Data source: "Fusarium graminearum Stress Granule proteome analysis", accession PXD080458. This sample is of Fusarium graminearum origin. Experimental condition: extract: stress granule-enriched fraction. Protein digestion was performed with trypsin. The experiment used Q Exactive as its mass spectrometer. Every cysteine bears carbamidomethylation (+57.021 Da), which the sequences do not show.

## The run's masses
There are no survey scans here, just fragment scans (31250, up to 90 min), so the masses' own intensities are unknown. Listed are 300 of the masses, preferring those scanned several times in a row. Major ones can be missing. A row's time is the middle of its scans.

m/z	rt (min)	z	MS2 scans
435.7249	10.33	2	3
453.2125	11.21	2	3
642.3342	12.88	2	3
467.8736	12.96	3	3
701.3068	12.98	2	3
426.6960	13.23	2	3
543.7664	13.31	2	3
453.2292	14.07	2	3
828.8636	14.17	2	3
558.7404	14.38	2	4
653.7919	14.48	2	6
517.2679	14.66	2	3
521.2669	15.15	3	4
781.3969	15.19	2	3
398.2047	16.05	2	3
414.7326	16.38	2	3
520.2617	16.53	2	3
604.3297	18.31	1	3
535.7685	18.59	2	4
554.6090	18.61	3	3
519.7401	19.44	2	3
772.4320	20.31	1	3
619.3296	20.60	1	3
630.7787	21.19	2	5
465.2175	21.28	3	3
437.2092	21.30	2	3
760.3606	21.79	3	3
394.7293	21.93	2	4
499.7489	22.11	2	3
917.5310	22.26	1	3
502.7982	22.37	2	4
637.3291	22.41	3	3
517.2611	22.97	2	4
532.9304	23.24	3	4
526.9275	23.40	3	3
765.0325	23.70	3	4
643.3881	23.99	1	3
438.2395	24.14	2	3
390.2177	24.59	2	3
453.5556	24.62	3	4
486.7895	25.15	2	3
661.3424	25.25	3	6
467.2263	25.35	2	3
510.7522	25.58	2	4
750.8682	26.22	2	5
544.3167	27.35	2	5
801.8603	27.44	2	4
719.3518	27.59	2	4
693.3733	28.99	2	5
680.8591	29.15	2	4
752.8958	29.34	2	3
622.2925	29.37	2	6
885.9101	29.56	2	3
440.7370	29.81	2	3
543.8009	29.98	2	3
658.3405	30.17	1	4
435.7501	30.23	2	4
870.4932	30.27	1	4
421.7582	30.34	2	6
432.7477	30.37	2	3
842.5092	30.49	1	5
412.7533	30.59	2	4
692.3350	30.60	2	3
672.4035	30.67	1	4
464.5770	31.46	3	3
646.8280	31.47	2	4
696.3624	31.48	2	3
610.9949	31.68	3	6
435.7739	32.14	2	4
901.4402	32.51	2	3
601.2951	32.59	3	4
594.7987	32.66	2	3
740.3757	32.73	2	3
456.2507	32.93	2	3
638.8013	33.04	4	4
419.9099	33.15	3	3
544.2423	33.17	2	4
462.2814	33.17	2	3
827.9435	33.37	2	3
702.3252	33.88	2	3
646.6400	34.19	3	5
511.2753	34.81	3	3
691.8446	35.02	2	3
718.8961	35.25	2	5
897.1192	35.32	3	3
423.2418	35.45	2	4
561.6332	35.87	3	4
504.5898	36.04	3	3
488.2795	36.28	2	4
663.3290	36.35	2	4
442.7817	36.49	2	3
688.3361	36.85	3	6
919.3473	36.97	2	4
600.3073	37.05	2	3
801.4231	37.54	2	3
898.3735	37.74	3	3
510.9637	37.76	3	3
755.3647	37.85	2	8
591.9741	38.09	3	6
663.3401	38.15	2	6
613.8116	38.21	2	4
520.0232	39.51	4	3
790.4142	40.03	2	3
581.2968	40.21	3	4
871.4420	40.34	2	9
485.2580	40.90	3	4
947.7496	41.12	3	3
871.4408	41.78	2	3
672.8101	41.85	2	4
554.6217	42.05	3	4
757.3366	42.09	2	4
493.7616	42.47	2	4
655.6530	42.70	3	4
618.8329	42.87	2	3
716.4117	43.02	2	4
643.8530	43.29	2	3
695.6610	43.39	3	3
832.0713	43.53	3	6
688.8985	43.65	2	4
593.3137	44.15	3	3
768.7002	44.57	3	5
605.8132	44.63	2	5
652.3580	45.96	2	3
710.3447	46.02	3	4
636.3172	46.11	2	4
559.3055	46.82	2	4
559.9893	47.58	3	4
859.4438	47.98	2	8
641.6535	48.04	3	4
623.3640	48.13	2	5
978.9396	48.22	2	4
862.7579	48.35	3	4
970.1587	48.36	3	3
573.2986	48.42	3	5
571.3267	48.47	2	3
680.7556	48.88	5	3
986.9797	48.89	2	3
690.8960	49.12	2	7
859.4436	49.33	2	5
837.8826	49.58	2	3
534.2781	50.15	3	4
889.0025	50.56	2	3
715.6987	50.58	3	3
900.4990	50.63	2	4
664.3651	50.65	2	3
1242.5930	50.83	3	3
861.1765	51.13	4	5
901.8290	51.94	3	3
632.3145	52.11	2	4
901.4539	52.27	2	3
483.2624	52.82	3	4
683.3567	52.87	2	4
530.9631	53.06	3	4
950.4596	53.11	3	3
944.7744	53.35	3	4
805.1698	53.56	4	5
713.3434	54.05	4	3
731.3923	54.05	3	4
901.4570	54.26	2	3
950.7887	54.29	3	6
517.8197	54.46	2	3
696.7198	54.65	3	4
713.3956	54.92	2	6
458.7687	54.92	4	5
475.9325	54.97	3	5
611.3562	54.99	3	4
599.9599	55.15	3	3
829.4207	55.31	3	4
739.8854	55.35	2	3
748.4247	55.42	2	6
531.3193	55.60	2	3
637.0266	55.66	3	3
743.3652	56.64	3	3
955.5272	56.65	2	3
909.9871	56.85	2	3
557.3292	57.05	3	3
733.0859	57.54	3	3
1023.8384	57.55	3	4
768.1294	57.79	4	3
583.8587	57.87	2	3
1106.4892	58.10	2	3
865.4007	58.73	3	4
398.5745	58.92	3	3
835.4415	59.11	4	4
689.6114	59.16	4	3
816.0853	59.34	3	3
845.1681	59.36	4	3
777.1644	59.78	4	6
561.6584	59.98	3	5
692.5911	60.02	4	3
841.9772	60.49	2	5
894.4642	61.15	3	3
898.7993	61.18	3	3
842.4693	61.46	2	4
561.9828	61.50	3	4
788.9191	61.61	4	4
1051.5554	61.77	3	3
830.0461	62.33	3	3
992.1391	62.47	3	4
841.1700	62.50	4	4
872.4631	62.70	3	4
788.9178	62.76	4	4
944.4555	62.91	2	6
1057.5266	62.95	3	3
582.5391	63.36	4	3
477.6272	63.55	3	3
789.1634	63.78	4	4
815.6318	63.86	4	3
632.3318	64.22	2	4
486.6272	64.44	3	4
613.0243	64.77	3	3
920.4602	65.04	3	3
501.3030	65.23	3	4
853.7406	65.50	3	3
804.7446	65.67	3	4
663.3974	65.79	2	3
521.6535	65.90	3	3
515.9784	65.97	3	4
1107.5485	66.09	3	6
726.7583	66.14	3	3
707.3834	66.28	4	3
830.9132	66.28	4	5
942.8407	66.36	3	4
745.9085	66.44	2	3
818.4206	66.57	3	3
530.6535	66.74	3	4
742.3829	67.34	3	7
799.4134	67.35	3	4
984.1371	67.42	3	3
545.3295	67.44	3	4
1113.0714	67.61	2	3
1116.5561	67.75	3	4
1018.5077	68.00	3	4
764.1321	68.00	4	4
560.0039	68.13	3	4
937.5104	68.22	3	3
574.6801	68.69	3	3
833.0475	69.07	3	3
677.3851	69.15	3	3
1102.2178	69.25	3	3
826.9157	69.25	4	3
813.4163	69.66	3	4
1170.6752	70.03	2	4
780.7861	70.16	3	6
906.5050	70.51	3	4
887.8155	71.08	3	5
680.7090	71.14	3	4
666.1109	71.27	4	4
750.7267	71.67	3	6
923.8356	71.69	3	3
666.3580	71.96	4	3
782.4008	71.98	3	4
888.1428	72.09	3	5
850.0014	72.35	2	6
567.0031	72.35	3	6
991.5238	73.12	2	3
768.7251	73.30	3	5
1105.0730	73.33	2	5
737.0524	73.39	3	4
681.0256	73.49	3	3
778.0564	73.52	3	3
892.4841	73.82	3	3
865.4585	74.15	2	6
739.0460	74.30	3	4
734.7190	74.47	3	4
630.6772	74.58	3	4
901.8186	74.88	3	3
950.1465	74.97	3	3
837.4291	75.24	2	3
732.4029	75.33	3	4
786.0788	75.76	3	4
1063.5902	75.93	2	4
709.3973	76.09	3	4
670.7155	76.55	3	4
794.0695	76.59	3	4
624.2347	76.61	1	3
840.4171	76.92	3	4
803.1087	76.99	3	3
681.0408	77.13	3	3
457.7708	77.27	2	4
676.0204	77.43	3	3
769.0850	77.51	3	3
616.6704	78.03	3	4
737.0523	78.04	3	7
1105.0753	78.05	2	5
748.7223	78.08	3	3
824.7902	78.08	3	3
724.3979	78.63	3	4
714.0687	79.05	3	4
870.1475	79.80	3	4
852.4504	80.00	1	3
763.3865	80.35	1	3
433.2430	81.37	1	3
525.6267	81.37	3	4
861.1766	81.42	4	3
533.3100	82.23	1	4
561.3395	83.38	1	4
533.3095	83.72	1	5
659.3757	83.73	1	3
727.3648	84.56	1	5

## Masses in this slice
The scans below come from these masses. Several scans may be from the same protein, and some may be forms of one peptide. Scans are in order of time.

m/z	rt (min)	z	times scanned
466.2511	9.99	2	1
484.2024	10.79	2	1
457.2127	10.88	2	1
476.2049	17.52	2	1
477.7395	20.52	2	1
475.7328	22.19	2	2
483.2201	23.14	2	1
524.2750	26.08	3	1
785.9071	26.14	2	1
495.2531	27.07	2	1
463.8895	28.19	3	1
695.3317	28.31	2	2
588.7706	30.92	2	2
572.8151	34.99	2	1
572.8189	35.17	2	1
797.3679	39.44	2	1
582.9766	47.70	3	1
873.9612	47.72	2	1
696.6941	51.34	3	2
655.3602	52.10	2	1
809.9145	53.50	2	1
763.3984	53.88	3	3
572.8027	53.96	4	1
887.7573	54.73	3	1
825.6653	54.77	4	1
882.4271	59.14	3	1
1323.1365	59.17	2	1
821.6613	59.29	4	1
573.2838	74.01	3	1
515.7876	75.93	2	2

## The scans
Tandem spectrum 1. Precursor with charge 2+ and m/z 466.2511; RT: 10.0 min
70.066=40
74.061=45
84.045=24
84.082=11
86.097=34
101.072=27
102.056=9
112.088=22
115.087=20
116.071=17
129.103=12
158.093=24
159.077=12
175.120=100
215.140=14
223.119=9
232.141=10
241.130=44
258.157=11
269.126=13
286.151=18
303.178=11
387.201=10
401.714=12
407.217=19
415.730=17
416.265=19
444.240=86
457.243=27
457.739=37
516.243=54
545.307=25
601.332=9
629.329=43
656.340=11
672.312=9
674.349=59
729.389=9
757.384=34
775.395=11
Assignment: TREEIQR - confident, 99%
Explained peaks: 74.061: a1, 84.045: E-H2O immonium, 86.097: L/I immonium, 101.072: Q immonium, 102.056: E immonium, 112.088: R-NH3 immonium, 158.093: y1-NH3, 175.120: y1, 241.130: b2-NH3, 258.157: b2, 286.151: y2-NH3, 303.178: y2, 387.201: b3, 407.217: y6-NH3 2+, 415.730: y6 2+, 416.265: y3, 457.243: p-H2O 2+, 457.739: p-NH3 2+, 516.243: b4, 545.307: y4, 601.332: a5, 629.329: b5, 656.340: y5-H2O, 674.349: y5, 729.389: a6, 757.384: b6

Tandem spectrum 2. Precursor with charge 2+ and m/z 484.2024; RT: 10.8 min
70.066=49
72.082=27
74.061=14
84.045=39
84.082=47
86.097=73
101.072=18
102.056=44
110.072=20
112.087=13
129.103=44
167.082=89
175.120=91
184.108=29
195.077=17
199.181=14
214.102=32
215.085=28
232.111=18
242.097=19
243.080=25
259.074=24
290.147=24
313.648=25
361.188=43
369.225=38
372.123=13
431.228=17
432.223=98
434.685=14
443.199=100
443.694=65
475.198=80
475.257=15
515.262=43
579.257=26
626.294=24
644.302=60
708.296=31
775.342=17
Assignment: QMEM(ox)AADR - confident, 99%
Explained peaks: 84.045: E-H2O immonium, 101.072: a1, 102.056: E immonium, 112.087: R-NH3 immonium, 175.120: y1, 232.111: a2, 242.097: b2-H2O, 243.080: b2-NH3, 290.147: y2, 361.188: y3, 372.123: b3-NH3, 432.223: y4, 475.198: p-H2O 2+, 515.262: y5-CH4SO, 579.257: y5, 644.302: y6-CH4SO, 708.296: y6, 775.342: y7-CH4SO

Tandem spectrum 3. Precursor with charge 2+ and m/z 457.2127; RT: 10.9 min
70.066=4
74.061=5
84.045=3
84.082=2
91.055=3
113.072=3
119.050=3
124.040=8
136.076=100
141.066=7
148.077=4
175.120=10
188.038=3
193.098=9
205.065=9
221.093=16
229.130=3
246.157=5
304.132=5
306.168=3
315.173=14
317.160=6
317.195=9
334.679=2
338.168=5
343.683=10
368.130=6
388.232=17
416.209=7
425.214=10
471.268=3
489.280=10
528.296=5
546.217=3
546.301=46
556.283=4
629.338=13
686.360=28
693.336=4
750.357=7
Assignment: YGM(ox)GTAAAR - confident, 99%
Explained peaks: 74.061: T immonium, 136.076: Y immonium, 175.120: y1, 193.098: a2, 205.065: internal GM(ox), 221.093: b2, 229.130: y2-NH3, 246.157: y2, 304.132: b3-CH4SO, 317.195: y3, 338.168: y7-H2O 2+, 368.130: b3, 388.232: y4, 425.214: p-CH4SO 2+, 471.268: y5-H2O, 489.280: y5, 528.296: y6-H2O, 546.301: y6, 629.338: y7-CH4SO, 686.360: y8-CH4SO, 693.336: y7, 750.357: y8

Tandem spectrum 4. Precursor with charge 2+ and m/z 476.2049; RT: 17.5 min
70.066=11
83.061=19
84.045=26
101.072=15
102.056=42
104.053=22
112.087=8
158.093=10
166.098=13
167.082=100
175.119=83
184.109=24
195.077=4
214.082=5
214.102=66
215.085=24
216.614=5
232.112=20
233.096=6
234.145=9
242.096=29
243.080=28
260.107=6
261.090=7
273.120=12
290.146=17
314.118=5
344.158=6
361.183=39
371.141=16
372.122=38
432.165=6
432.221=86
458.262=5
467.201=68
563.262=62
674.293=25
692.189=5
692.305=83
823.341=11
Against scan 2, this peptide measures about 16.00 Da lighter. Shared peaks include scan 2's y1, y2, y3 and y4. Moved by the same mass: that scan's y5 to 563.262, y6 to 692.305.
Assignment: QMEMAADR - confident, 99%
Explained peaks: 84.045: E-H2O immonium, 101.072: a1, 102.056: E immonium, 104.053: M immonium, 112.087: R-NH3 immonium, 158.093: y1-NH3, 175.119: y1, 216.614: y4 2+, 232.112: a2, 233.096: internal ME-CO, 242.096: b2-H2O, 243.080: b2-NH3, 260.107: b2, 261.090: internal ME, 273.120: y2-NH3, 290.146: y2, 344.158: y3-NH3, 361.183: y3, 371.141: b3-H2O, 372.122: b3-NH3, 432.221: y4, 467.201: p-H2O 2+, 563.262: y5, 674.293: y6-H2O, 692.305: y6, 823.341: y7

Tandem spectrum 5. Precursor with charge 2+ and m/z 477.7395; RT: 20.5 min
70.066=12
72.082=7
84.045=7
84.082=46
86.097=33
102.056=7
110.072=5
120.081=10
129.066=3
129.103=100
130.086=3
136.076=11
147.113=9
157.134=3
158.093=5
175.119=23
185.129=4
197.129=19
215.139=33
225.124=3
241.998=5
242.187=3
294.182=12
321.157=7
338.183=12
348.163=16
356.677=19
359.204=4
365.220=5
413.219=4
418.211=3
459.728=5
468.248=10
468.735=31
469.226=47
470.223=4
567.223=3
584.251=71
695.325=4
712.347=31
Assignment: ELKDMYR - confident, 99%
Explained peaks: 84.045: E-H2O immonium, 84.082: K-NH3 immonium, 86.097: L/I immonium, 102.056: a1, 136.076: Y immonium, 158.093: y1-NH3, 175.119: y1, 215.139: a2, 225.124: b2-H2O, 242.187: internal LK, 321.157: y2-NH3, 338.183: y2, 348.163: y5-NH3 2+, 356.677: y5 2+, 413.219: y6 2+, 468.248: b4-H2O, 468.735: p-H2O 2+, 469.226: y3, 567.223: y4-NH3, 584.251: y4, 695.325: y5-NH3, 712.347: y5

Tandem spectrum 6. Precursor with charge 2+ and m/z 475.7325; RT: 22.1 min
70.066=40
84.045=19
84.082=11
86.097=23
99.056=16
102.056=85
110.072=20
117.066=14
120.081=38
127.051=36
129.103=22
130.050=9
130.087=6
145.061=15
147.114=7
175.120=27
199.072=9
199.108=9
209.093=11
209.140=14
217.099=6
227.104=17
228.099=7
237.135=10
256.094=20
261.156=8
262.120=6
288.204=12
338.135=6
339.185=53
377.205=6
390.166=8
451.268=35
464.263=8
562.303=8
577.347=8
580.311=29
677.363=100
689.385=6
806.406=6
Assignment: GSEPEYIR - confident, 99%
Explained peaks: 70.066: P immonium, 84.045: E-H2O immonium, 86.097: L/I immonium, 102.056: E immonium, 117.066: a2, 127.051: b2-H2O, 145.061: b2, 175.120: y1, 199.108: internal EP-CO, 209.093: internal EP-H2O, 227.104: internal EP, 256.094: b3-H2O, 288.204: y2, 339.185: y5 2+, 390.166: internal PEY, 451.268: y3, 562.303: y4-H2O, 580.311: y4, 677.363: y5, 806.406: y6

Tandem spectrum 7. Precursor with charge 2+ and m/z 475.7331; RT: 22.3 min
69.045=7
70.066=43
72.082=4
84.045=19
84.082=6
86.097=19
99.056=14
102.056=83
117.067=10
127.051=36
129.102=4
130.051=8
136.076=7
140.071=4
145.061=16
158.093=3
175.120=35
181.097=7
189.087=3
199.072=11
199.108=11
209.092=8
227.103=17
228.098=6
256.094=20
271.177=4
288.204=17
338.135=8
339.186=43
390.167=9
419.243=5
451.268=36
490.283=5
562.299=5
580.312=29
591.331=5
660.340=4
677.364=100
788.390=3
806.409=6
Same precursor as scan 6 and at about the same time. Recurring here: scan 6's b2, y1, y2, y3, y4, y5, y5 2+ and y6.
Assignment: GSEPEYIR - confident, 99%
Explained peaks: 70.066: P immonium, 84.045: E-H2O immonium, 86.097: L/I immonium, 102.056: E immonium, 117.067: a2, 127.051: b2-H2O, 136.076: Y immonium, 145.061: b2, 158.093: y1-NH3, 175.120: y1, 199.108: internal EP-CO, 209.092: internal EP-H2O, 227.103: internal EP, 256.094: b3-H2O, 271.177: y2-NH3, 288.204: y2, 339.186: y5 2+, 390.167: internal PEY, 451.268: y3, 562.299: y4-H2O, 580.312: y4, 660.340: y5-NH3, 677.364: y5, 788.390: y6-H2O, 806.409: y6

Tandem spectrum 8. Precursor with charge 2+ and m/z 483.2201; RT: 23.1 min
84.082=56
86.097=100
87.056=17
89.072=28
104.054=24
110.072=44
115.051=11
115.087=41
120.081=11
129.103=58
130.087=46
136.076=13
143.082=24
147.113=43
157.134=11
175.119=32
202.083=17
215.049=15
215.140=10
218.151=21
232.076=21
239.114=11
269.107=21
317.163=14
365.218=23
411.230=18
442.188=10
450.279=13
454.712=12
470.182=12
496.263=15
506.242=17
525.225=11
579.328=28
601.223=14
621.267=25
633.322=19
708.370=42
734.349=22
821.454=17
Assignment: GGSMHMFAK - confident, 99%
Explained peaks: 84.082: K-NH3 immonium, 87.056: a2, 104.054: M immonium, 110.072: H immonium, 115.051: b2, 120.081: F immonium, 129.103: y1-H2O, 130.087: y1-NH3, 147.113: y1, 202.083: b3, 218.151: y2, 317.163: y5 2+, 365.218: y3, 442.188: a5, 454.712: y8 2+, 470.182: b5, 496.263: y4, 601.223: b6, 633.322: y5

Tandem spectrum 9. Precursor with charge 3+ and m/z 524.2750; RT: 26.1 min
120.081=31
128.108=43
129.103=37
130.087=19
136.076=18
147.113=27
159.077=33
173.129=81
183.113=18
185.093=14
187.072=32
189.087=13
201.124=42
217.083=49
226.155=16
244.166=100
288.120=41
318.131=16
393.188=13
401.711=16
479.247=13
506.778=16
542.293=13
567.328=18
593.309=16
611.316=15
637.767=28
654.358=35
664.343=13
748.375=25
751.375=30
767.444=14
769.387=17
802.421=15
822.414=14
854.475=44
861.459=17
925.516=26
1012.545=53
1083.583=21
Assignment: VTTDAASASLSHSVPK - confident, 99%
Explained peaks: 129.103: y1-H2O, 130.087: y1-NH3, 147.113: y1, 159.077: internal AS, 173.129: a2, 183.113: b2-H2O, 187.072: internal DA, 189.087: internal TD-CO, 201.124: b2, 217.083: internal TD, 226.155: y2-H2O, 244.166: y2, 288.120: internal TDA, 318.131: internal TTD, 506.778: y10 2+, 542.293: y11 2+, 567.328: y5, 654.358: y6, 767.444: y7, 854.475: y8, 925.516: y9, 1012.545: y10, 1083.583: y11

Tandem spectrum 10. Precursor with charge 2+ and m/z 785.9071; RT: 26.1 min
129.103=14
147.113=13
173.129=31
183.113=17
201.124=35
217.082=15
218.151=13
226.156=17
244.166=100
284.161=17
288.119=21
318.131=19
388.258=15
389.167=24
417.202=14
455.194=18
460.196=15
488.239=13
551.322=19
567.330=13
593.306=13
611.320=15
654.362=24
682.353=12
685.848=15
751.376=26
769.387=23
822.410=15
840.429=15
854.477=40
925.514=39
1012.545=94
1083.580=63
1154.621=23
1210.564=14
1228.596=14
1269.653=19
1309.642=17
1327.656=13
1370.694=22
Same neutral mass as scan 9, at another charge and at about the same time. The peaks in common include that scan's y1, y2, y5, y6, y8, y9, y10 and y11.
Assignment: VTTDAASASLSHSVPK - confident, 99%
Explained peaks: 129.103: y1-H2O, 147.113: y1, 173.129: a2, 183.113: b2-H2O, 201.124: b2, 217.082: internal TD, 226.156: y2-H2O, 244.166: y2, 284.161: b3-H2O, 288.119: internal TDA, 318.131: internal TTD, 389.167: internal TTDA, 417.202: b4, 488.239: b5, 567.330: y5, 654.362: y6, 685.848: y14 2+, 854.477: y8, 925.514: y9, 1012.545: y10, 1083.580: y11, 1154.621: y12, 1210.564: b13-H2O, 1228.596: b13, 1269.653: y13, 1309.642: b14-H2O, 1327.656: b14, 1370.694: y14

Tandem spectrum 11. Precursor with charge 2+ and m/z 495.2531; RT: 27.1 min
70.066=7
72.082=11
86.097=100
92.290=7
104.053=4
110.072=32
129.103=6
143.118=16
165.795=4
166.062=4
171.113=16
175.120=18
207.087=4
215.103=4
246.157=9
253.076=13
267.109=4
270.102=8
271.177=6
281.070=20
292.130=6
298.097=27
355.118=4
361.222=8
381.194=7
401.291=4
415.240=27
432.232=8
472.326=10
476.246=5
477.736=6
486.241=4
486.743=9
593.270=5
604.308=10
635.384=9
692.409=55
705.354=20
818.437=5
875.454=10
Assignment: CHGYALLR - confident, 99%
Explained peaks: 86.097: L/I immonium, 110.072: H immonium, 175.120: y1, 270.102: a2, 271.177: y2-NH3, 292.130: internal GYA, 298.097: b2, 355.118: b3, 401.291: y3, 415.240: y7 2+, 472.326: y4, 486.241: p-H2O 2+, 486.743: p-NH3 2+, 635.384: y5, 692.409: y6
Likely co-fragmented peptide: LGITQDSVR, 2+, precursor 494.77. Ions: 171.113: b2, 361.222: y3, 476.246: y4, 604.308: y5, 705.354: y6, 818.437: y7

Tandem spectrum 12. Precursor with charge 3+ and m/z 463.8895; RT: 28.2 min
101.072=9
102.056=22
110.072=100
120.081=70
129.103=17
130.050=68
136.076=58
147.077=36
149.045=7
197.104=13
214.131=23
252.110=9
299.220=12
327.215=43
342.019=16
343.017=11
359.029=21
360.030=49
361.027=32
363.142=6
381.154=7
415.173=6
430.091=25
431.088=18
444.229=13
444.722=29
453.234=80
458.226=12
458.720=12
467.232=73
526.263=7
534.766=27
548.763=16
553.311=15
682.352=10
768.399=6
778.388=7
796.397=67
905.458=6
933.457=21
Assignment: GRIPEENHYFQ - confident, 99%
Explained peaks: 101.072: Q immonium, 102.056: E immonium, 110.072: H immonium, 120.081: F immonium, 130.050: y1-NH3, 136.076: Y immonium, 147.077: y1, 197.104: b2-NH3, 214.131: b2, 252.110: internal NH, 299.220: a3, 327.215: b3, 363.142: internal ENH-H2O, 381.154: internal ENH, 415.173: internal NHY, 458.226: b8-H2O 2+, 458.720: b8-NH3 2+, 467.232: b8 2+, 548.763: b9 2+, 553.311: b5, 682.352: b6, 768.399: a7, 778.388: b7-H2O, 796.397: b7, 905.458: a8, 933.457: b8

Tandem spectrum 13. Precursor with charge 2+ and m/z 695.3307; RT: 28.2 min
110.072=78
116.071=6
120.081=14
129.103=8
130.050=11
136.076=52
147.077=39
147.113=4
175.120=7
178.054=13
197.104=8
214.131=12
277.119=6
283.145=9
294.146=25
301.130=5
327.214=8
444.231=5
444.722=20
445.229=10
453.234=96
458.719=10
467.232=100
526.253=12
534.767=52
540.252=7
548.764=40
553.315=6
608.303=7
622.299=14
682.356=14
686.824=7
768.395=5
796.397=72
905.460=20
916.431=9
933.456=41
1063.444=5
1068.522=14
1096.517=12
Same neutral mass as scan 12, in a different charge state and at about the same time. Recurring here: scan 12's b3, b5, b6, b7, b8, b8 2+, b9 2+ and y1.
Assignment: GRIPEENHYFQ - confident, 99%
Explained peaks: 110.072: H immonium, 120.081: F immonium, 130.050: y1-NH3, 136.076: Y immonium, 147.077: y1, 197.104: b2-NH3, 214.131: b2, 277.119: y2-NH3, 294.146: y2, 301.130: internal HY, 327.214: b3, 458.719: b8-NH3 2+, 467.232: b8 2+, 540.252: b9-NH3 2+, 548.764: b9 2+, 553.315: b5, 622.299: b10 2+, 682.356: b6, 686.824: p-NH3 2+, 796.397: b7, 905.460: a8, 916.431: b8-NH3, 933.456: b8, 1063.444: y8, 1068.522: a9, 1096.517: b9

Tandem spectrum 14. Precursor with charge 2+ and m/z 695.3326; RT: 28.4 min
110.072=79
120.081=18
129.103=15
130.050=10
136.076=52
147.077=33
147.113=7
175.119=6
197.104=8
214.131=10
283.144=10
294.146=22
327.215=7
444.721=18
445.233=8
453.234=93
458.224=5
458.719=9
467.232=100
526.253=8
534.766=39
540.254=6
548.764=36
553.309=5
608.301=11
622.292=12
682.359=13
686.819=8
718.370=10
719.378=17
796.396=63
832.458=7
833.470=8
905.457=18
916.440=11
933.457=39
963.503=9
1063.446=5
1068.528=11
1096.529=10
Same precursor as scan 13 and at about the same time. Shared peaks include scan 13's b8, b8 2+, b9, b9 2+, b10 2+, y1, y2 and y8.
Assignment: GRIPEENHYFQ - confident, 99%
Explained peaks: 110.072: H immonium, 120.081: F immonium, 130.050: y1-NH3, 136.076: Y immonium, 147.077: y1, 197.104: b2-NH3, 214.131: b2, 294.146: y2, 327.215: b3, 458.224: b8-H2O 2+, 458.719: b8-NH3 2+, 467.232: b8 2+, 540.254: b9-NH3 2+, 548.764: b9 2+, 553.309: b5, 622.292: b10 2+, 682.359: b6, 686.819: p-NH3 2+, 796.396: b7, 905.457: a8, 933.457: b8, 1063.446: y8, 1068.528: a9, 1096.529: b9

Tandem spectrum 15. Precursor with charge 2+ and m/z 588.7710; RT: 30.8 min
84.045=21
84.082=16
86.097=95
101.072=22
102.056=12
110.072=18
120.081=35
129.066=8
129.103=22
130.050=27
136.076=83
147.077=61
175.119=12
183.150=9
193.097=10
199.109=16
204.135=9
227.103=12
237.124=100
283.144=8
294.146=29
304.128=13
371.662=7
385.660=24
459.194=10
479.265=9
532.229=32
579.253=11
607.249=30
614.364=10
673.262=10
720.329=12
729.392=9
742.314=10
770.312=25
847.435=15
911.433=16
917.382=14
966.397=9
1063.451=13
Compared with scan 13, this peptide measures about 213.12 Da lighter. Recurring here: that scan's y1, y2 and y8. Moved by the same mass: that scan's b8 to 720.329 (b6 here).
Assignment: IPEENHYFQ - confident, 99%
Explained peaks: 84.045: E-H2O immonium, 86.097: L/I immonium, 101.072: Q immonium, 102.056: E immonium, 110.072: H immonium, 120.081: F immonium, 129.066: y1-H2O, 130.050: y1-NH3, 136.076: Y immonium, 147.077: y1, 183.150: a2, 199.109: internal PE-CO, 227.103: internal PE, 294.146: y2, 532.229: y8 2+, 607.249: internal PEENH, 720.329: b6, 770.312: internal PEENHY, 966.397: y7, 1063.451: y8

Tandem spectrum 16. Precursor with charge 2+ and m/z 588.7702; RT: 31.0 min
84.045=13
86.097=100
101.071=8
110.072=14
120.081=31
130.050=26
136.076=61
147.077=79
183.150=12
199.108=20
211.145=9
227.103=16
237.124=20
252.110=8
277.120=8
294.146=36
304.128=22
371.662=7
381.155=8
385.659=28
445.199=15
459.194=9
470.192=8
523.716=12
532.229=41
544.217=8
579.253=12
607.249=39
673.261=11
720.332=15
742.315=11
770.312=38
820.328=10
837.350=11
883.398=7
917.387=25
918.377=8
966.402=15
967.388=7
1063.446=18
Same precursor as scan 15 and at about the same time. The peaks in common include scan 15's b6, y1, y2, y7, y8 and y8 2+.
Assignment: IPEENHYFQ - confident, 99%
Explained peaks: 84.045: E-H2O immonium, 86.097: L/I immonium, 101.071: Q immonium, 110.072: H immonium, 120.081: F immonium, 130.050: y1-NH3, 136.076: Y immonium, 147.077: y1, 183.150: a2, 199.108: internal PE-CO, 211.145: b2, 227.103: internal PE, 252.110: internal NH, 277.120: y2-NH3, 294.146: y2, 381.155: internal ENH, 470.192: internal PEEN, 523.716: y8-NH3 2+, 532.229: y8 2+, 544.217: internal ENHY, 607.249: internal PEENH, 720.332: b6, 770.312: internal PEENHY, 820.328: y6-NH3, 837.350: y6, 883.398: b7, 966.402: y7, 1063.446: y8

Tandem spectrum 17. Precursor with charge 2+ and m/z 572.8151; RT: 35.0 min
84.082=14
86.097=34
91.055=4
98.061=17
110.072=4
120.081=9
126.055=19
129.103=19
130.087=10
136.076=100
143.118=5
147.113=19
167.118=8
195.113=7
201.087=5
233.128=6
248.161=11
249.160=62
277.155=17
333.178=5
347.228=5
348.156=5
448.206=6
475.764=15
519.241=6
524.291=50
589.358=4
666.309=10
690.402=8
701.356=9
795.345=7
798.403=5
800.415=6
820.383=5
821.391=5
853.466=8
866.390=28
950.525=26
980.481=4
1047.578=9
Assignment: PPPYTLEVTK - confident, 99%
Explained peaks: 84.082: K-NH3 immonium, 86.097: L/I immonium, 129.103: y1-H2O, 130.087: y1-NH3, 136.076: Y immonium, 147.113: y1, 167.118: a2, 195.113: b2, 248.161: y2, 347.228: y3, 475.764: y8 2+, 524.291: y9 2+, 589.358: y5, 690.402: y6, 701.356: internal PPYTLE, 798.403: b7, 853.466: y7, 950.525: y8, 1047.578: y9

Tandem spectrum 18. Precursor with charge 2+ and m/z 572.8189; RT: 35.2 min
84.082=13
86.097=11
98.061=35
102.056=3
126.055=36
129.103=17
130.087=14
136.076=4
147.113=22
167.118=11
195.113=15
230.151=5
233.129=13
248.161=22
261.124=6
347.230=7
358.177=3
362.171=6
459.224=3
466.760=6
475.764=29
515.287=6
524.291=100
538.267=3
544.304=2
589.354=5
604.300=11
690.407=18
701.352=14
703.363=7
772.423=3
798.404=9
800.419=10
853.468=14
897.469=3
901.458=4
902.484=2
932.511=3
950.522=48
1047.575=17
The same precursor as scan 17 and at about the same time. Shared peaks include that scan's y3, y5, y6, y7, y8, y8 2+, y9 and y9 2+.
Assignment: PPPYTLEVTK - confident, 99%
Explained peaks: 84.082: K-NH3 immonium, 86.097: L/I immonium, 102.056: E immonium, 129.103: y1-H2O, 130.087: y1-NH3, 136.076: Y immonium, 147.113: y1, 167.118: a2, 195.113: b2, 230.151: y2-H2O, 233.129: internal PY-CO, 248.161: y2, 261.124: internal PY, 347.230: y3, 358.177: internal PPY, 362.171: internal PYT, 459.224: internal PPYT, 466.760: y8-H2O 2+, 475.764: y8 2+, 515.287: y9-H2O 2+, 524.291: y9 2+, 538.267: b5-H2O, 589.354: y5, 604.300: internal PYTLE, 690.407: y6, 701.352: internal PPYTLE, 703.363: internal PYTLEV, 798.404: b7, 853.468: y7, 897.469: b8, 932.511: y8-H2O, 950.522: y8, 1047.575: y9

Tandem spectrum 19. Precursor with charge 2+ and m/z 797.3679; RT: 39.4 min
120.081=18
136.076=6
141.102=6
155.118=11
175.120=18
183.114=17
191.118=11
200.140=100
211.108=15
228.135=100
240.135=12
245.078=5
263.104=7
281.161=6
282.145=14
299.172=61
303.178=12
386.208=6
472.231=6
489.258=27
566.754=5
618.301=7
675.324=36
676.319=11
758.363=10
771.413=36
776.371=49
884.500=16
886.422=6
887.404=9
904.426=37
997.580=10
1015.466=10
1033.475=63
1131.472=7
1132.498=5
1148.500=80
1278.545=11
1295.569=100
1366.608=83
Assignment: NLAFDEQTGEWQR - confident, 99%
Explained peaks: 120.081: F immonium, 175.120: y1, 200.140: a2, 211.108: b2-NH3, 228.135: b2, 245.078: internal DE, 263.104: internal FD, 281.161: b3-H2O, 282.145: b3-NH3, 299.172: b3, 303.178: y2, 472.231: y3-NH3, 489.258: y3, 618.301: y4, 675.324: y5, 758.363: y6-H2O, 776.371: y6, 886.422: y7-H2O, 887.404: y7-NH3, 904.426: y7, 1015.466: y8-H2O, 1033.475: y8, 1131.472: y9-NH3, 1148.500: y9, 1278.545: y10-NH3, 1295.569: y10, 1366.608: y11

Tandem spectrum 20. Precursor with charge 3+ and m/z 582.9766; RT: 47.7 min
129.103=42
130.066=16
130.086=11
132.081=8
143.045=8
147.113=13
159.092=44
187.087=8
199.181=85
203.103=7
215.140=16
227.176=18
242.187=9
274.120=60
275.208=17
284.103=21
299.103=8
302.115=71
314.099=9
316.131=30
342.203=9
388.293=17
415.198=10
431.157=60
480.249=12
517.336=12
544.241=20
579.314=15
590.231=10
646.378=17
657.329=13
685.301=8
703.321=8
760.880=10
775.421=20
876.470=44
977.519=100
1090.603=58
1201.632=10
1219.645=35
Assignment: ILDWEITTEEELKK - confident, 99%
Explained peaks: 129.103: y1-H2O, 130.086: y1-NH3, 147.113: y1, 159.092: W immonium, 199.181: a2, 203.103: internal TT, 215.140: internal IT, 227.176: b2, 242.187: internal LK, 274.120: internal DW-CO, 275.208: y2, 302.115: internal DW, 316.131: internal WE, 342.203: b3, 388.293: y3, 415.198: internal LDW, 431.157: internal DWE, 517.336: y4, 544.241: internal LDWE, 646.378: y5, 657.329: b5, 760.880: y12 2+, 775.421: y6, 876.470: y7, 977.519: y8, 1090.603: y9, 1201.632: y10-H2O, 1219.645: y10

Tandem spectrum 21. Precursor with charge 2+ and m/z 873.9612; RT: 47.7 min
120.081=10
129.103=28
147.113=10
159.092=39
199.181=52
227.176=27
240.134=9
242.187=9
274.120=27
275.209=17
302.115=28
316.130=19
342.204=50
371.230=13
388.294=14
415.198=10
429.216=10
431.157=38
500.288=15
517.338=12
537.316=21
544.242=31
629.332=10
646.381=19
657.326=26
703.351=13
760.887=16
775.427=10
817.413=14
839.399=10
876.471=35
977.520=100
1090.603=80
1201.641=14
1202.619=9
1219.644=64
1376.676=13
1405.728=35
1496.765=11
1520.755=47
Same neutral mass as scan 20, at another charge and at about the same time. The peaks in common include scan 20's y4, y5, y6, y7, y8, y9, y10 and y12 2+.
Assignment: ILDWEITTEEELKK - confident, 99%
Explained peaks: 129.103: y1-H2O, 147.113: y1, 159.092: W immonium, 199.181: a2, 227.176: b2, 242.187: internal LK, 274.120: internal DW-CO, 275.209: y2, 302.115: internal DW, 316.130: internal WE, 342.204: b3, 371.230: internal ELK, 388.294: y3, 415.198: internal LDW, 429.216: internal WEI, 431.157: internal DWE, 517.338: y4, 544.242: internal LDWE, 629.332: a5, 646.381: y5, 657.326: b5, 760.887: y12 2+, 775.427: y6, 876.471: y7, 977.520: y8, 1090.603: y9, 1201.641: y10-H2O, 1202.619: y10-NH3, 1219.644: y10, 1405.728: y11, 1520.755: y12

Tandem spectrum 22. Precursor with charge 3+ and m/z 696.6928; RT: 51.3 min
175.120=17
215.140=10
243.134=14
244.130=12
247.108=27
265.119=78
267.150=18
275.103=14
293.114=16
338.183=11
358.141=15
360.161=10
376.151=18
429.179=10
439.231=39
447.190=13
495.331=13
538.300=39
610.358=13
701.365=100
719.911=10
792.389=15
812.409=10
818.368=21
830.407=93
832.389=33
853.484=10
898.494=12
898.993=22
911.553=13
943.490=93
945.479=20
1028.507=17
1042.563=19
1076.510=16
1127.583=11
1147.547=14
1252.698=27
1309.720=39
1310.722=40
Assignment: EYTAADKGPLVLEYVTYR - confident, 99%
Explained peaks: 175.120: y1, 215.140: internal LE-CO, 243.134: internal LE, 244.130: internal DK, 265.119: a2, 275.103: b2-H2O, 293.114: b2, 338.183: y2, 376.151: b3-H2O, 439.231: y3, 447.190: b4-H2O, 538.300: y4, 701.365: y5, 818.368: b8-H2O, 830.407: y6, 898.494: y16 2+, 898.993: y16 2+ iso1, 943.490: y7, 1028.507: b10-H2O, 1042.563: y8, 1127.583: b11-H2O, 1252.698: y10, 1309.720: y11, 1310.722: y11 iso1

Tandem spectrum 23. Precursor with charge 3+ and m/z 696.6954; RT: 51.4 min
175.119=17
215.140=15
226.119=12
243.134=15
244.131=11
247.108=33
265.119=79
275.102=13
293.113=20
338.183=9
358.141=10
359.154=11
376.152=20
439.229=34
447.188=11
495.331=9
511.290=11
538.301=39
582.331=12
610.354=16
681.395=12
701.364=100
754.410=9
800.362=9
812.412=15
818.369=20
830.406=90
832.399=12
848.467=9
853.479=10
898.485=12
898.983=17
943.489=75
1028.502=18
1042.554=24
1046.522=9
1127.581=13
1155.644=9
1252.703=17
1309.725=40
Same precursor as scan 22 and at about the same time. Recurring here: that scan's y4, y5, y6, y7, y8, y10, y11 and y16 2+.
Assignment: EYTAADKGPLVLEYVTYR - confident, 99%
Explained peaks: 175.119: y1, 215.140: internal LE-CO, 243.134: internal LE, 244.131: internal DK, 265.119: a2, 275.102: b2-H2O, 293.113: b2, 338.183: y2, 359.154: internal TAAD, 376.152: b3-H2O, 439.229: y3, 447.188: b4-H2O, 538.301: y4, 701.364: y5, 818.369: b8-H2O, 830.406: y6, 898.485: y16 2+, 898.983: y16 2+ iso1, 943.489: y7, 1028.502: b10-H2O, 1042.554: y8, 1046.522: b10, 1127.581: b11-H2O, 1155.644: y9, 1252.703: y10, 1309.725: y11

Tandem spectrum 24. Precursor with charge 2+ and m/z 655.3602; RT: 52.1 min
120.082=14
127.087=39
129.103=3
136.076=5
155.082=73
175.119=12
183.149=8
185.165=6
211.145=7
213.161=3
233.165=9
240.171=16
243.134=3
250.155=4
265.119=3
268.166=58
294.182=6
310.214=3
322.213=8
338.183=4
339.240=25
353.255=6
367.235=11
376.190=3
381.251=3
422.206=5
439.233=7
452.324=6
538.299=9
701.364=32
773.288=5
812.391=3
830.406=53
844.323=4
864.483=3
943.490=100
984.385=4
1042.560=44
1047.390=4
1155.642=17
Against scan 22, this peptide measures about 778.35 Da lighter. The peaks in common include that scan's y1, y2, y3, y4, y5, y6, y7 and y8.
Assignment: GPLVLEYVTYR - confident, 99%
Explained peaks: 127.087: a2, 136.076: Y immonium, 155.082: b2, 175.119: y1, 183.149: internal PL-CO, 185.165: internal LV-CO, 211.145: internal PL, 213.161: internal LV, 240.171: a3, 243.134: internal LE, 250.155: b3-H2O, 265.119: internal TY, 268.166: b3, 310.214: internal PLV, 338.183: y2, 339.240: a4, 367.235: b4, 422.206: y3-NH3, 439.233: y3, 538.299: y4, 701.364: y5, 812.391: y6-H2O, 830.406: y6, 943.490: y7, 1042.560: y8, 1155.642: y9

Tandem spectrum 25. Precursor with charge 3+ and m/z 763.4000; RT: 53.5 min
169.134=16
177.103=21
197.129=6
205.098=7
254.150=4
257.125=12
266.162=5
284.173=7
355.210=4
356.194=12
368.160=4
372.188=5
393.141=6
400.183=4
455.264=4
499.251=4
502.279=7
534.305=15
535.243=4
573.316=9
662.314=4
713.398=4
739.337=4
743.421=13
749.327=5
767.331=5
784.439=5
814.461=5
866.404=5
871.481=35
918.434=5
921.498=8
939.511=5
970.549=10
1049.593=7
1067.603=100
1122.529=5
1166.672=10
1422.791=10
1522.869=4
Assignment: GFYGGN(deam)GIVGAQVPVGAGLAFAHK - fairly confident, 90%
Explained peaks: 169.134: internal VP-CO, 177.103: a2, 197.129: internal VP, 205.098: b2, 254.150: internal PVG, 257.125: internal GAQ, 266.162: y2-H2O, 284.173: y2, 355.210: y3, 356.194: internal VGAQ, 368.160: b3, 393.141: internal YGGN(deam), 502.279: y4, 534.305: y11 2+, 573.316: y5, 743.421: y7, 749.327: b8-H2O, 767.331: b8, 814.461: y8, 866.404: b9, 871.481: y9, 970.549: y10, 1067.603: y11, 1122.529: b12, 1166.672: y12, 1422.791: y15

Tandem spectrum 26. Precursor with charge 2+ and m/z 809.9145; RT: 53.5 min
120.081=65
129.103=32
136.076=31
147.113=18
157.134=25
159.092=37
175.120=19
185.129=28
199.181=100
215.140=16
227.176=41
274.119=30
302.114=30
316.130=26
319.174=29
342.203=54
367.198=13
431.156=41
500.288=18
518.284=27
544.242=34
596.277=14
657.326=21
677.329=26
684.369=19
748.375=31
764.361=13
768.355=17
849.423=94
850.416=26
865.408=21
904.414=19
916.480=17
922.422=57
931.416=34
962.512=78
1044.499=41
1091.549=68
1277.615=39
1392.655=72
Relative to scan 21, the neutral mass is about 128.09 Da lighter. Recurring here: that scan's b2, b3, b5 and y1. Shifted by that mass: scan 21's y5 to 518.284 (y4 here), y7 to 748.375 (y6 here), y8 to 849.423 (y7 here), y9 to 962.512 (y8 here), y10 to 1091.549 (y9 here).
Assignment: ILDWEITTEEELK - confident, 99%
Explained peaks: 129.103: y1-H2O, 147.113: y1, 159.092: W immonium, 199.181: a2, 215.140: internal IT, 227.176: b2, 274.119: internal DW-CO, 302.114: internal DW, 316.130: internal WE, 342.203: b3, 431.156: internal DWE, 518.284: y4, 544.242: internal LDWE, 657.326: b5, 748.375: y6, 849.423: y7, 962.512: y8, 1091.549: y9, 1392.655: y11
Likely co-fragmented peptide: TEEHVTAYLFAELGTSGSVDGSR, 3+, precursor 809.39. Ions: 175.120: y1, 319.174: y3, 768.355: b7, 865.408: y9, 922.422: y10, 931.416: b8, 1044.499: b9

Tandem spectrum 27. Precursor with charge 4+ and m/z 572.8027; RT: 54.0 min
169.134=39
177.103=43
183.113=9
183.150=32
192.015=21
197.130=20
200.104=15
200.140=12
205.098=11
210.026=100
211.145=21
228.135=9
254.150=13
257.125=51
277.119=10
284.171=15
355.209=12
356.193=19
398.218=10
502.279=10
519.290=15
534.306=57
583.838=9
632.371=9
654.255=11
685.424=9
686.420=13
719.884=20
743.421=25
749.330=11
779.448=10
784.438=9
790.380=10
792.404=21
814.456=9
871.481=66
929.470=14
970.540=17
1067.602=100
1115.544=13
Same neutral mass as scan 25, in a different charge state and at about the same time. Shared peaks include scan 25's y3, y4, y7, y8, y9, y10, y11 and y11 2+.
Assignment: GFYGGN(deam)GIVGAQVPVGAGLAFAHK - fairly confident, 90%
Explained peaks: 169.134: internal VP-CO, 177.103: a2, 197.130: internal VP, 200.104: internal AQ, 200.140: internal QV-CO, 205.098: b2, 228.135: internal QV, 254.150: internal PVG, 257.125: internal GAQ, 284.171: y2, 355.209: y3, 356.193: internal VGAQ, 502.279: y4, 534.306: y11 2+, 583.838: y12 2+, 654.255: b7, 743.421: y7, 749.330: b8-H2O, 814.456: y8, 871.481: y9, 970.540: y10, 1067.602: y11

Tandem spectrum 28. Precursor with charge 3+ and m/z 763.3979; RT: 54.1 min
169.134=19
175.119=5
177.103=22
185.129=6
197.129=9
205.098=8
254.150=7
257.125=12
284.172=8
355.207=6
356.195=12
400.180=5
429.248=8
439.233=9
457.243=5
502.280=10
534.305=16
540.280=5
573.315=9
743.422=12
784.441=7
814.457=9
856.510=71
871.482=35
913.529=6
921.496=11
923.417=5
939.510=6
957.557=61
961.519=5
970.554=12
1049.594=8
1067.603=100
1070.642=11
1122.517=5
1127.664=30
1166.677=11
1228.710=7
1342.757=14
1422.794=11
The same precursor as scan 25. Recurring here: that scan's y7, y8, y9, y10, y11, y11 2+, y12 and y15.
Assignment: GFYGGN(deam)GIVGAQVPVGAGLAFAHK - fairly confident, 90%
Explained peaks: 169.134: internal VP-CO, 177.103: a2, 185.129: internal LA, 197.129: internal VP, 205.098: b2, 254.150: internal PVG, 257.125: internal GAQ, 284.172: y2, 355.207: y3, 356.195: internal VGAQ, 502.280: y4, 534.305: y11 2+, 573.315: y5, 743.422: y7, 814.457: y8, 871.482: y9, 923.417: b10, 970.554: y10, 1067.603: y11, 1122.517: b12, 1166.677: y12, 1422.794: y15

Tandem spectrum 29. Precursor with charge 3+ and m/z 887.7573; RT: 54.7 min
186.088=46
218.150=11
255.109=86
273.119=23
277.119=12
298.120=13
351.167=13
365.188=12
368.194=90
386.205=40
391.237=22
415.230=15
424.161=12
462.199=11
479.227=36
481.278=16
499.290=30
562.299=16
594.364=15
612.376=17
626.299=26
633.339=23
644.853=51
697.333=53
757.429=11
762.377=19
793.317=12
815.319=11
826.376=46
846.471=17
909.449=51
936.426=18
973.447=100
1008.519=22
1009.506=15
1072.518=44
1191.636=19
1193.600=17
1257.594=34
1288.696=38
Assignment: NASIILYGDGASNQGQVFEAFNM(ox)AK - confident, 99%
Explained peaks: 186.088: b2, 218.150: y2, 255.109: b3-H2O, 273.119: b3, 277.119: internal FE, 365.188: y3, 368.194: b4-H2O, 386.205: b4, 415.230: y4-CH4SO, 462.199: y4-NH3, 479.227: y4, 481.278: b5-H2O, 499.290: b5, 562.299: y5-CH4SO, 594.364: b6-H2O, 612.376: b6, 626.299: y5, 633.339: y6-CH4SO, 697.333: y6, 757.429: b7-H2O, 762.377: y7-CH4SO, 826.376: y7, 909.449: y8-CH4SO, 973.447: y8, 1008.519: y9-CH4SO, 1072.518: y9, 1193.600: y11-CH4SO, 1257.594: y11

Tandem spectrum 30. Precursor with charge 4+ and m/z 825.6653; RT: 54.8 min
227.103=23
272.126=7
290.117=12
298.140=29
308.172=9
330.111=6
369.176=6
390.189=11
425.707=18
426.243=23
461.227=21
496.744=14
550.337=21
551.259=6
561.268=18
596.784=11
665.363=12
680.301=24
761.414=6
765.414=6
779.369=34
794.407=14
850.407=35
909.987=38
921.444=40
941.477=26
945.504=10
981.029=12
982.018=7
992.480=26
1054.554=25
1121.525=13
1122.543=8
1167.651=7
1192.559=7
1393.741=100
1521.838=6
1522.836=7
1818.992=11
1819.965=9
Assignment: AHVNEEVAAAEAM(ox)AAPEAKPEILFEDIYVR - confident, 99%
Explained peaks: 227.103: internal PE, 272.126: internal AAE, 290.117: internal AM(ox)A, 298.140: internal APE, 308.172: b3, 369.176: internal AAPE, 390.189: b7 2+, 425.707: b8 2+, 461.227: b9 2+, 496.744: b10 2+, 550.337: y4, 551.259: b5, 561.268: b11 2+, 596.784: b12 2+, 665.363: y5, 680.301: b6, 761.414: y12 2+, 779.369: b7, 794.407: y6, 850.407: b8, 909.987: y15 2+, 921.444: b9, 941.477: y7, 945.504: y16 2+, 981.029: y17 2+, 992.480: b10, 1054.554: y8, 1121.525: b11, 1167.651: y9, 1192.559: b12, 1393.741: y11, 1521.838: y12, 1522.836: y12 iso1

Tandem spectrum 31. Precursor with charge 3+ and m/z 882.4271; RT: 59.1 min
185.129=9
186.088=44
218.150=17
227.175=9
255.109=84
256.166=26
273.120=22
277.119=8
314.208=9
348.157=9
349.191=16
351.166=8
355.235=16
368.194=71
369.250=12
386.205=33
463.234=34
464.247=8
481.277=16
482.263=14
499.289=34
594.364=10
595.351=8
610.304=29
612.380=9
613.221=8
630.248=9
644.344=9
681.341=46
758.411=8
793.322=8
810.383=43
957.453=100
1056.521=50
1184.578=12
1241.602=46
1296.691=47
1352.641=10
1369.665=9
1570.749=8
Relative to scan 29, this peptide measures about 15.99 Da lighter. Shared peaks include scan 29's b2, b3, b4, b5 and y2. Moved by the same mass: scan 29's y3 to 349.191, y4 to 463.234, y5 to 610.304, y6 to 681.341, y7 to 810.383.
Assignment: NASIILYGDGASNQGQVFEAFNMAK - confident, 99%
Explained peaks: 186.088: b2, 218.150: y2, 227.175: internal II, 255.109: b3-H2O, 273.120: b3, 277.119: internal FE, 314.208: internal SII, 348.157: internal FEA, 349.191: y3, 368.194: b4-H2O, 386.205: b4, 463.234: y4, 481.277: b5-H2O, 482.263: b5-NH3, 499.289: b5, 594.364: b6-H2O, 595.351: b6-NH3, 610.304: y5, 681.341: y6, 758.411: b7-NH3, 810.383: y7, 957.453: y8, 1056.521: y9, 1184.578: y10, 1241.602: y11, 1352.641: y12-NH3, 1369.665: y12, 1570.749: y14

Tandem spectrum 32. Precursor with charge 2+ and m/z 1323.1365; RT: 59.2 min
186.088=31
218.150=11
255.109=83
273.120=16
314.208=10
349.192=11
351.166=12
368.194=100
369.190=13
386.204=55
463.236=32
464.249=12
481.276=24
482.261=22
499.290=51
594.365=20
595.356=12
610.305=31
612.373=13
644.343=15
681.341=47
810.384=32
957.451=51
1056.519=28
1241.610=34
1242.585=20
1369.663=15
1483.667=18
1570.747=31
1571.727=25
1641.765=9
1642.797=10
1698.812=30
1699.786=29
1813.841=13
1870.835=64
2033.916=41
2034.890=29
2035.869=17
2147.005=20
Same neutral mass as scan 31, at another charge and at about the same time. The peaks in common include that scan's y5, y6, y7, y8, y9, y11, y12 and y14.
Assignment: NASIILYGDGASNQGQVFEAFNMAK - confident, 99%
Explained peaks: 186.088: b2, 218.150: y2, 255.109: b3-H2O, 273.120: b3, 314.208: internal SII, 349.192: y3, 368.194: b4-H2O, 386.204: b4, 463.236: y4, 481.276: b5-H2O, 482.261: b5-NH3, 499.290: b5, 594.365: b6-H2O, 595.356: b6-NH3, 610.305: y5, 612.373: b6, 681.341: y6, 810.384: y7, 957.451: y8, 1056.519: y9, 1241.610: y11, 1369.663: y12, 1570.747: y14, 1641.765: y15, 1698.812: y16, 1813.841: y17, 1870.835: y18, 2033.916: y19, 2147.005: y20

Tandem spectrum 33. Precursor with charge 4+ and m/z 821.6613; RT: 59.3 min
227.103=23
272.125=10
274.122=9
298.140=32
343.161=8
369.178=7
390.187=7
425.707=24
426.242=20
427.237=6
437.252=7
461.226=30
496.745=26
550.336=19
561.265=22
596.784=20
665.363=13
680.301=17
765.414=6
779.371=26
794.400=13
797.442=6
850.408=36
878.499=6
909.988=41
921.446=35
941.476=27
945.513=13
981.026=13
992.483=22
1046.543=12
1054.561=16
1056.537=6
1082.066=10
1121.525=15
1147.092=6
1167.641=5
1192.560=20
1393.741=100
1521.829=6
Relative to scan 30, the neutral mass is about 16.02 Da lighter. Recurring here: scan 30's y7, y8, y9, y11, y12, y15 2+, y16 2+ and y17 2+.
Assignment: AHVNEEVAAAEAMAAPEAKPEILFEDIYVR - confident, 99%
Explained peaks: 227.103: internal PE, 272.125: internal AAE, 274.122: internal AMA, 298.140: internal APE, 343.161: internal VNE, 369.178: internal AAPE, 390.187: b7 2+, 425.707: b8 2+, 437.252: y3, 461.226: b9 2+, 496.745: b10 2+, 550.336: y4, 561.265: b11 2+, 596.784: b12 2+, 665.363: y5, 680.301: b6, 779.371: b7, 794.400: y6, 850.408: b8, 909.988: y15 2+, 921.446: b9, 941.476: y7, 945.513: y16 2+, 981.026: y17 2+, 992.483: b10, 1046.543: y18 2+, 1054.561: y8, 1082.066: y19 2+, 1121.525: b11, 1167.641: y9, 1192.560: b12, 1393.741: y11, 1521.829: y12

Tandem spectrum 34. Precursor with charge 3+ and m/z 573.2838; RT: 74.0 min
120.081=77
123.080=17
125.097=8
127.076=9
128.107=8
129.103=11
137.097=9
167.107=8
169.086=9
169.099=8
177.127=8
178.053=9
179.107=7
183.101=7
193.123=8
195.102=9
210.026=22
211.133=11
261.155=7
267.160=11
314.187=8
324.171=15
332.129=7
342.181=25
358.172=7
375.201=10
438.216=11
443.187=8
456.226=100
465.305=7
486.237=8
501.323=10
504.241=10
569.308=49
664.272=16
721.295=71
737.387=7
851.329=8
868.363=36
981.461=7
Assignment: (ac)-LWNLPALFGCENNK - fairly confident, 90%
Explained peaks: 120.081: F immonium, 128.107: a1, 129.103: y1-H2O, 169.099: internal PA, 261.155: y2, 314.187: a2, 324.171: b2-H2O, 342.181: b2, 358.172: y3-NH3, 375.201: y3, 438.216: b3-H2O, 456.226: b3, 486.237: y4-H2O, 504.241: y4, 569.308: b4, 664.272: y5, 721.295: y6, 737.387: b6, 851.329: y7-NH3, 868.363: y7, 981.461: y8

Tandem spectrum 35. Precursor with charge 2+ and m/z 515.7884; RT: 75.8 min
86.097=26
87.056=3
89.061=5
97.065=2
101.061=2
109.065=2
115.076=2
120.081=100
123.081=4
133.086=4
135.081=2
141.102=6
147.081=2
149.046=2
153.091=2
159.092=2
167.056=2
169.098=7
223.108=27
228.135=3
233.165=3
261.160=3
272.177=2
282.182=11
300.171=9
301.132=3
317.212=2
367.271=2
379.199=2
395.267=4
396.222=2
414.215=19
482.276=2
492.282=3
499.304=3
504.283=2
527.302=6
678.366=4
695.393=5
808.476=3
Assignment: LWNLPALFG - fairly confident, 95%
Explained peaks: 86.097: L/I immonium, 87.056: N immonium, 120.081: F immonium, 141.102: internal PA-CO, 159.092: W immonium, 169.098: internal PA, 223.108: y2, 228.135: internal NL, 233.165: internal LF-CO, 261.160: internal LF, 272.177: a2, 282.182: internal LPA, 300.171: b2, 301.132: internal WN, 395.267: internal LPAL, 414.215: b3, 499.304: a4, 504.283: y5, 527.302: b4, 678.366: b6-NH3, 695.393: b6, 808.476: b7

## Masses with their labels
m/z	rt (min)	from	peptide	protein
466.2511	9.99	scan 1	TREEIQR	Pyruvate dehydrogenase E1 component subunit alpha (A0A2H3HTB8)
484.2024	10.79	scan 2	QMEM(ox)AADR	Pyruvate dehydrogenase E1 component subunit alpha (A0A2H3HTB8)
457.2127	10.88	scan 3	YGM(ox)GTAAAR	Pyruvate dehydrogenase E1 component subunit alpha (A0A2H3HTB8)
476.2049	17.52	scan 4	QMEMAADR	Pyruvate dehydrogenase E1 component subunit alpha (A0A2H3HTB8)
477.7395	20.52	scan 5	ELKDMYR	Pyruvate dehydrogenase E1 component subunit alpha (A0A2H3HTB8)
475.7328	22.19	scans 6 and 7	GSEPEYIR	Pyruvate dehydrogenase E1 component subunit alpha (A0A2H3HTB8)
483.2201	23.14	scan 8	GGSMHMFAK	Pyruvate dehydrogenase E1 component subunit alpha (A0A2H3HTB8)
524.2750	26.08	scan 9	VTTDAASASLSHSVPK	Pyruvate dehydrogenase E1 component subunit alpha (A0A2H3HTB8)
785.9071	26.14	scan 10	VTTDAASASLSHSVPK	Pyruvate dehydrogenase E1 component subunit alpha (A0A2H3HTB8)
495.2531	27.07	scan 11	CHGYALLR	Pyruvate dehydrogenase E1 component subunit alpha (A0A2H3HTB8)
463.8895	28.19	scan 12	GRIPEENHYFQ	Pyruvate dehydrogenase E1 component subunit alpha (A0A2H3HTB8)
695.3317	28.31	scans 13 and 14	GRIPEENHYFQ	Pyruvate dehydrogenase E1 component subunit alpha (A0A2H3HTB8)
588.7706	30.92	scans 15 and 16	IPEENHYFQ	Pyruvate dehydrogenase E1 component subunit alpha (A0A2H3HTB8)
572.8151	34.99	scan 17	PPPYTLEVTK	Pyruvate dehydrogenase E1 component subunit alpha (A0A2H3HTB8)
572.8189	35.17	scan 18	PPPYTLEVTK	Pyruvate dehydrogenase E1 component subunit alpha (A0A2H3HTB8)
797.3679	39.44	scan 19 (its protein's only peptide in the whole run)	NLAFDEQTGEWQR	Ribosome biogenesis regulatory protein (A0A2H3HJ40) (rests on one peptide)
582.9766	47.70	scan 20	ILDWEITTEEELKK	Pyruvate dehydrogenase E1 component subunit alpha (A0A2H3HTB8)
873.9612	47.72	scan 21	ILDWEITTEEELKK	Pyruvate dehydrogenase E1 component subunit alpha (A0A2H3HTB8)
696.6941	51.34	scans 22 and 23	EYTAADKGPLVLEYVTYR	Pyruvate dehydrogenase E1 component subunit alpha (A0A2H3HTB8)
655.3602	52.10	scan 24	GPLVLEYVTYR	Pyruvate dehydrogenase E1 component subunit alpha (A0A2H3HTB8)
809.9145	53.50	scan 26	ILDWEITTEEELK	Pyruvate dehydrogenase E1 component subunit alpha (A0A2H3HTB8)
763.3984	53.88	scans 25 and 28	GFYGGN(deam)GIVGAQVPVGAGLAFAHK	Pyruvate dehydrogenase E1 component subunit alpha (A0A2H3HTB8)
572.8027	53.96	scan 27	GFYGGN(deam)GIVGAQVPVGAGLAFAHK	Pyruvate dehydrogenase E1 component subunit alpha (A0A2H3HTB8)
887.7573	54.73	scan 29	NASIILYGDGASNQGQVFEAFNM(ox)AK	Pyruvate dehydrogenase E1 component subunit alpha (A0A2H3HTB8)
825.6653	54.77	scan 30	AHVNEEVAAAEAM(ox)AAPEAKPEILFEDIYVR	Pyruvate dehydrogenase E1 component subunit alpha (A0A2H3HTB8)
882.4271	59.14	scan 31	NASIILYGDGASNQGQVFEAFNMAK	Pyruvate dehydrogenase E1 component subunit alpha (A0A2H3HTB8)
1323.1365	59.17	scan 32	NASIILYGDGASNQGQVFEAFNMAK	Pyruvate dehydrogenase E1 component subunit alpha (A0A2H3HTB8)
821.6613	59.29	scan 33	AHVNEEVAAAEAMAAPEAKPEILFEDIYVR	Pyruvate dehydrogenase E1 component subunit alpha (A0A2H3HTB8)
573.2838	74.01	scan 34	(ac)-LWNLPALFGCENNK	Pyruvate dehydrogenase E1 component subunit alpha (A0A2H3HTB8)
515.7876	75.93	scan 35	LWNLPALFG	Pyruvate dehydrogenase E1 component subunit alpha (A0A2H3HTB8)

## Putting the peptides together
- Scans 1, 2, 3, 4, 5, 6, 7, 8, 9, 10, 11, 12, 13, 14, 15, 16, 17, 18, 20, 21, 22, 23, 24, 25, 26, 27, 28, 29, 30, 31, 32, 33, 34 and 35: 20 peptides of Pyruvate dehydrogenase E1 component subunit alpha (FUG_LOCUS407464, A0A2H3HTB8, Gibberella zeae). These scans cover residues 29-44, 66-75, 77-83, 90-97, 137-144, 167-199, 205-252, 288-305, 320-326, 341-354 and 361-409 of its 409 residues.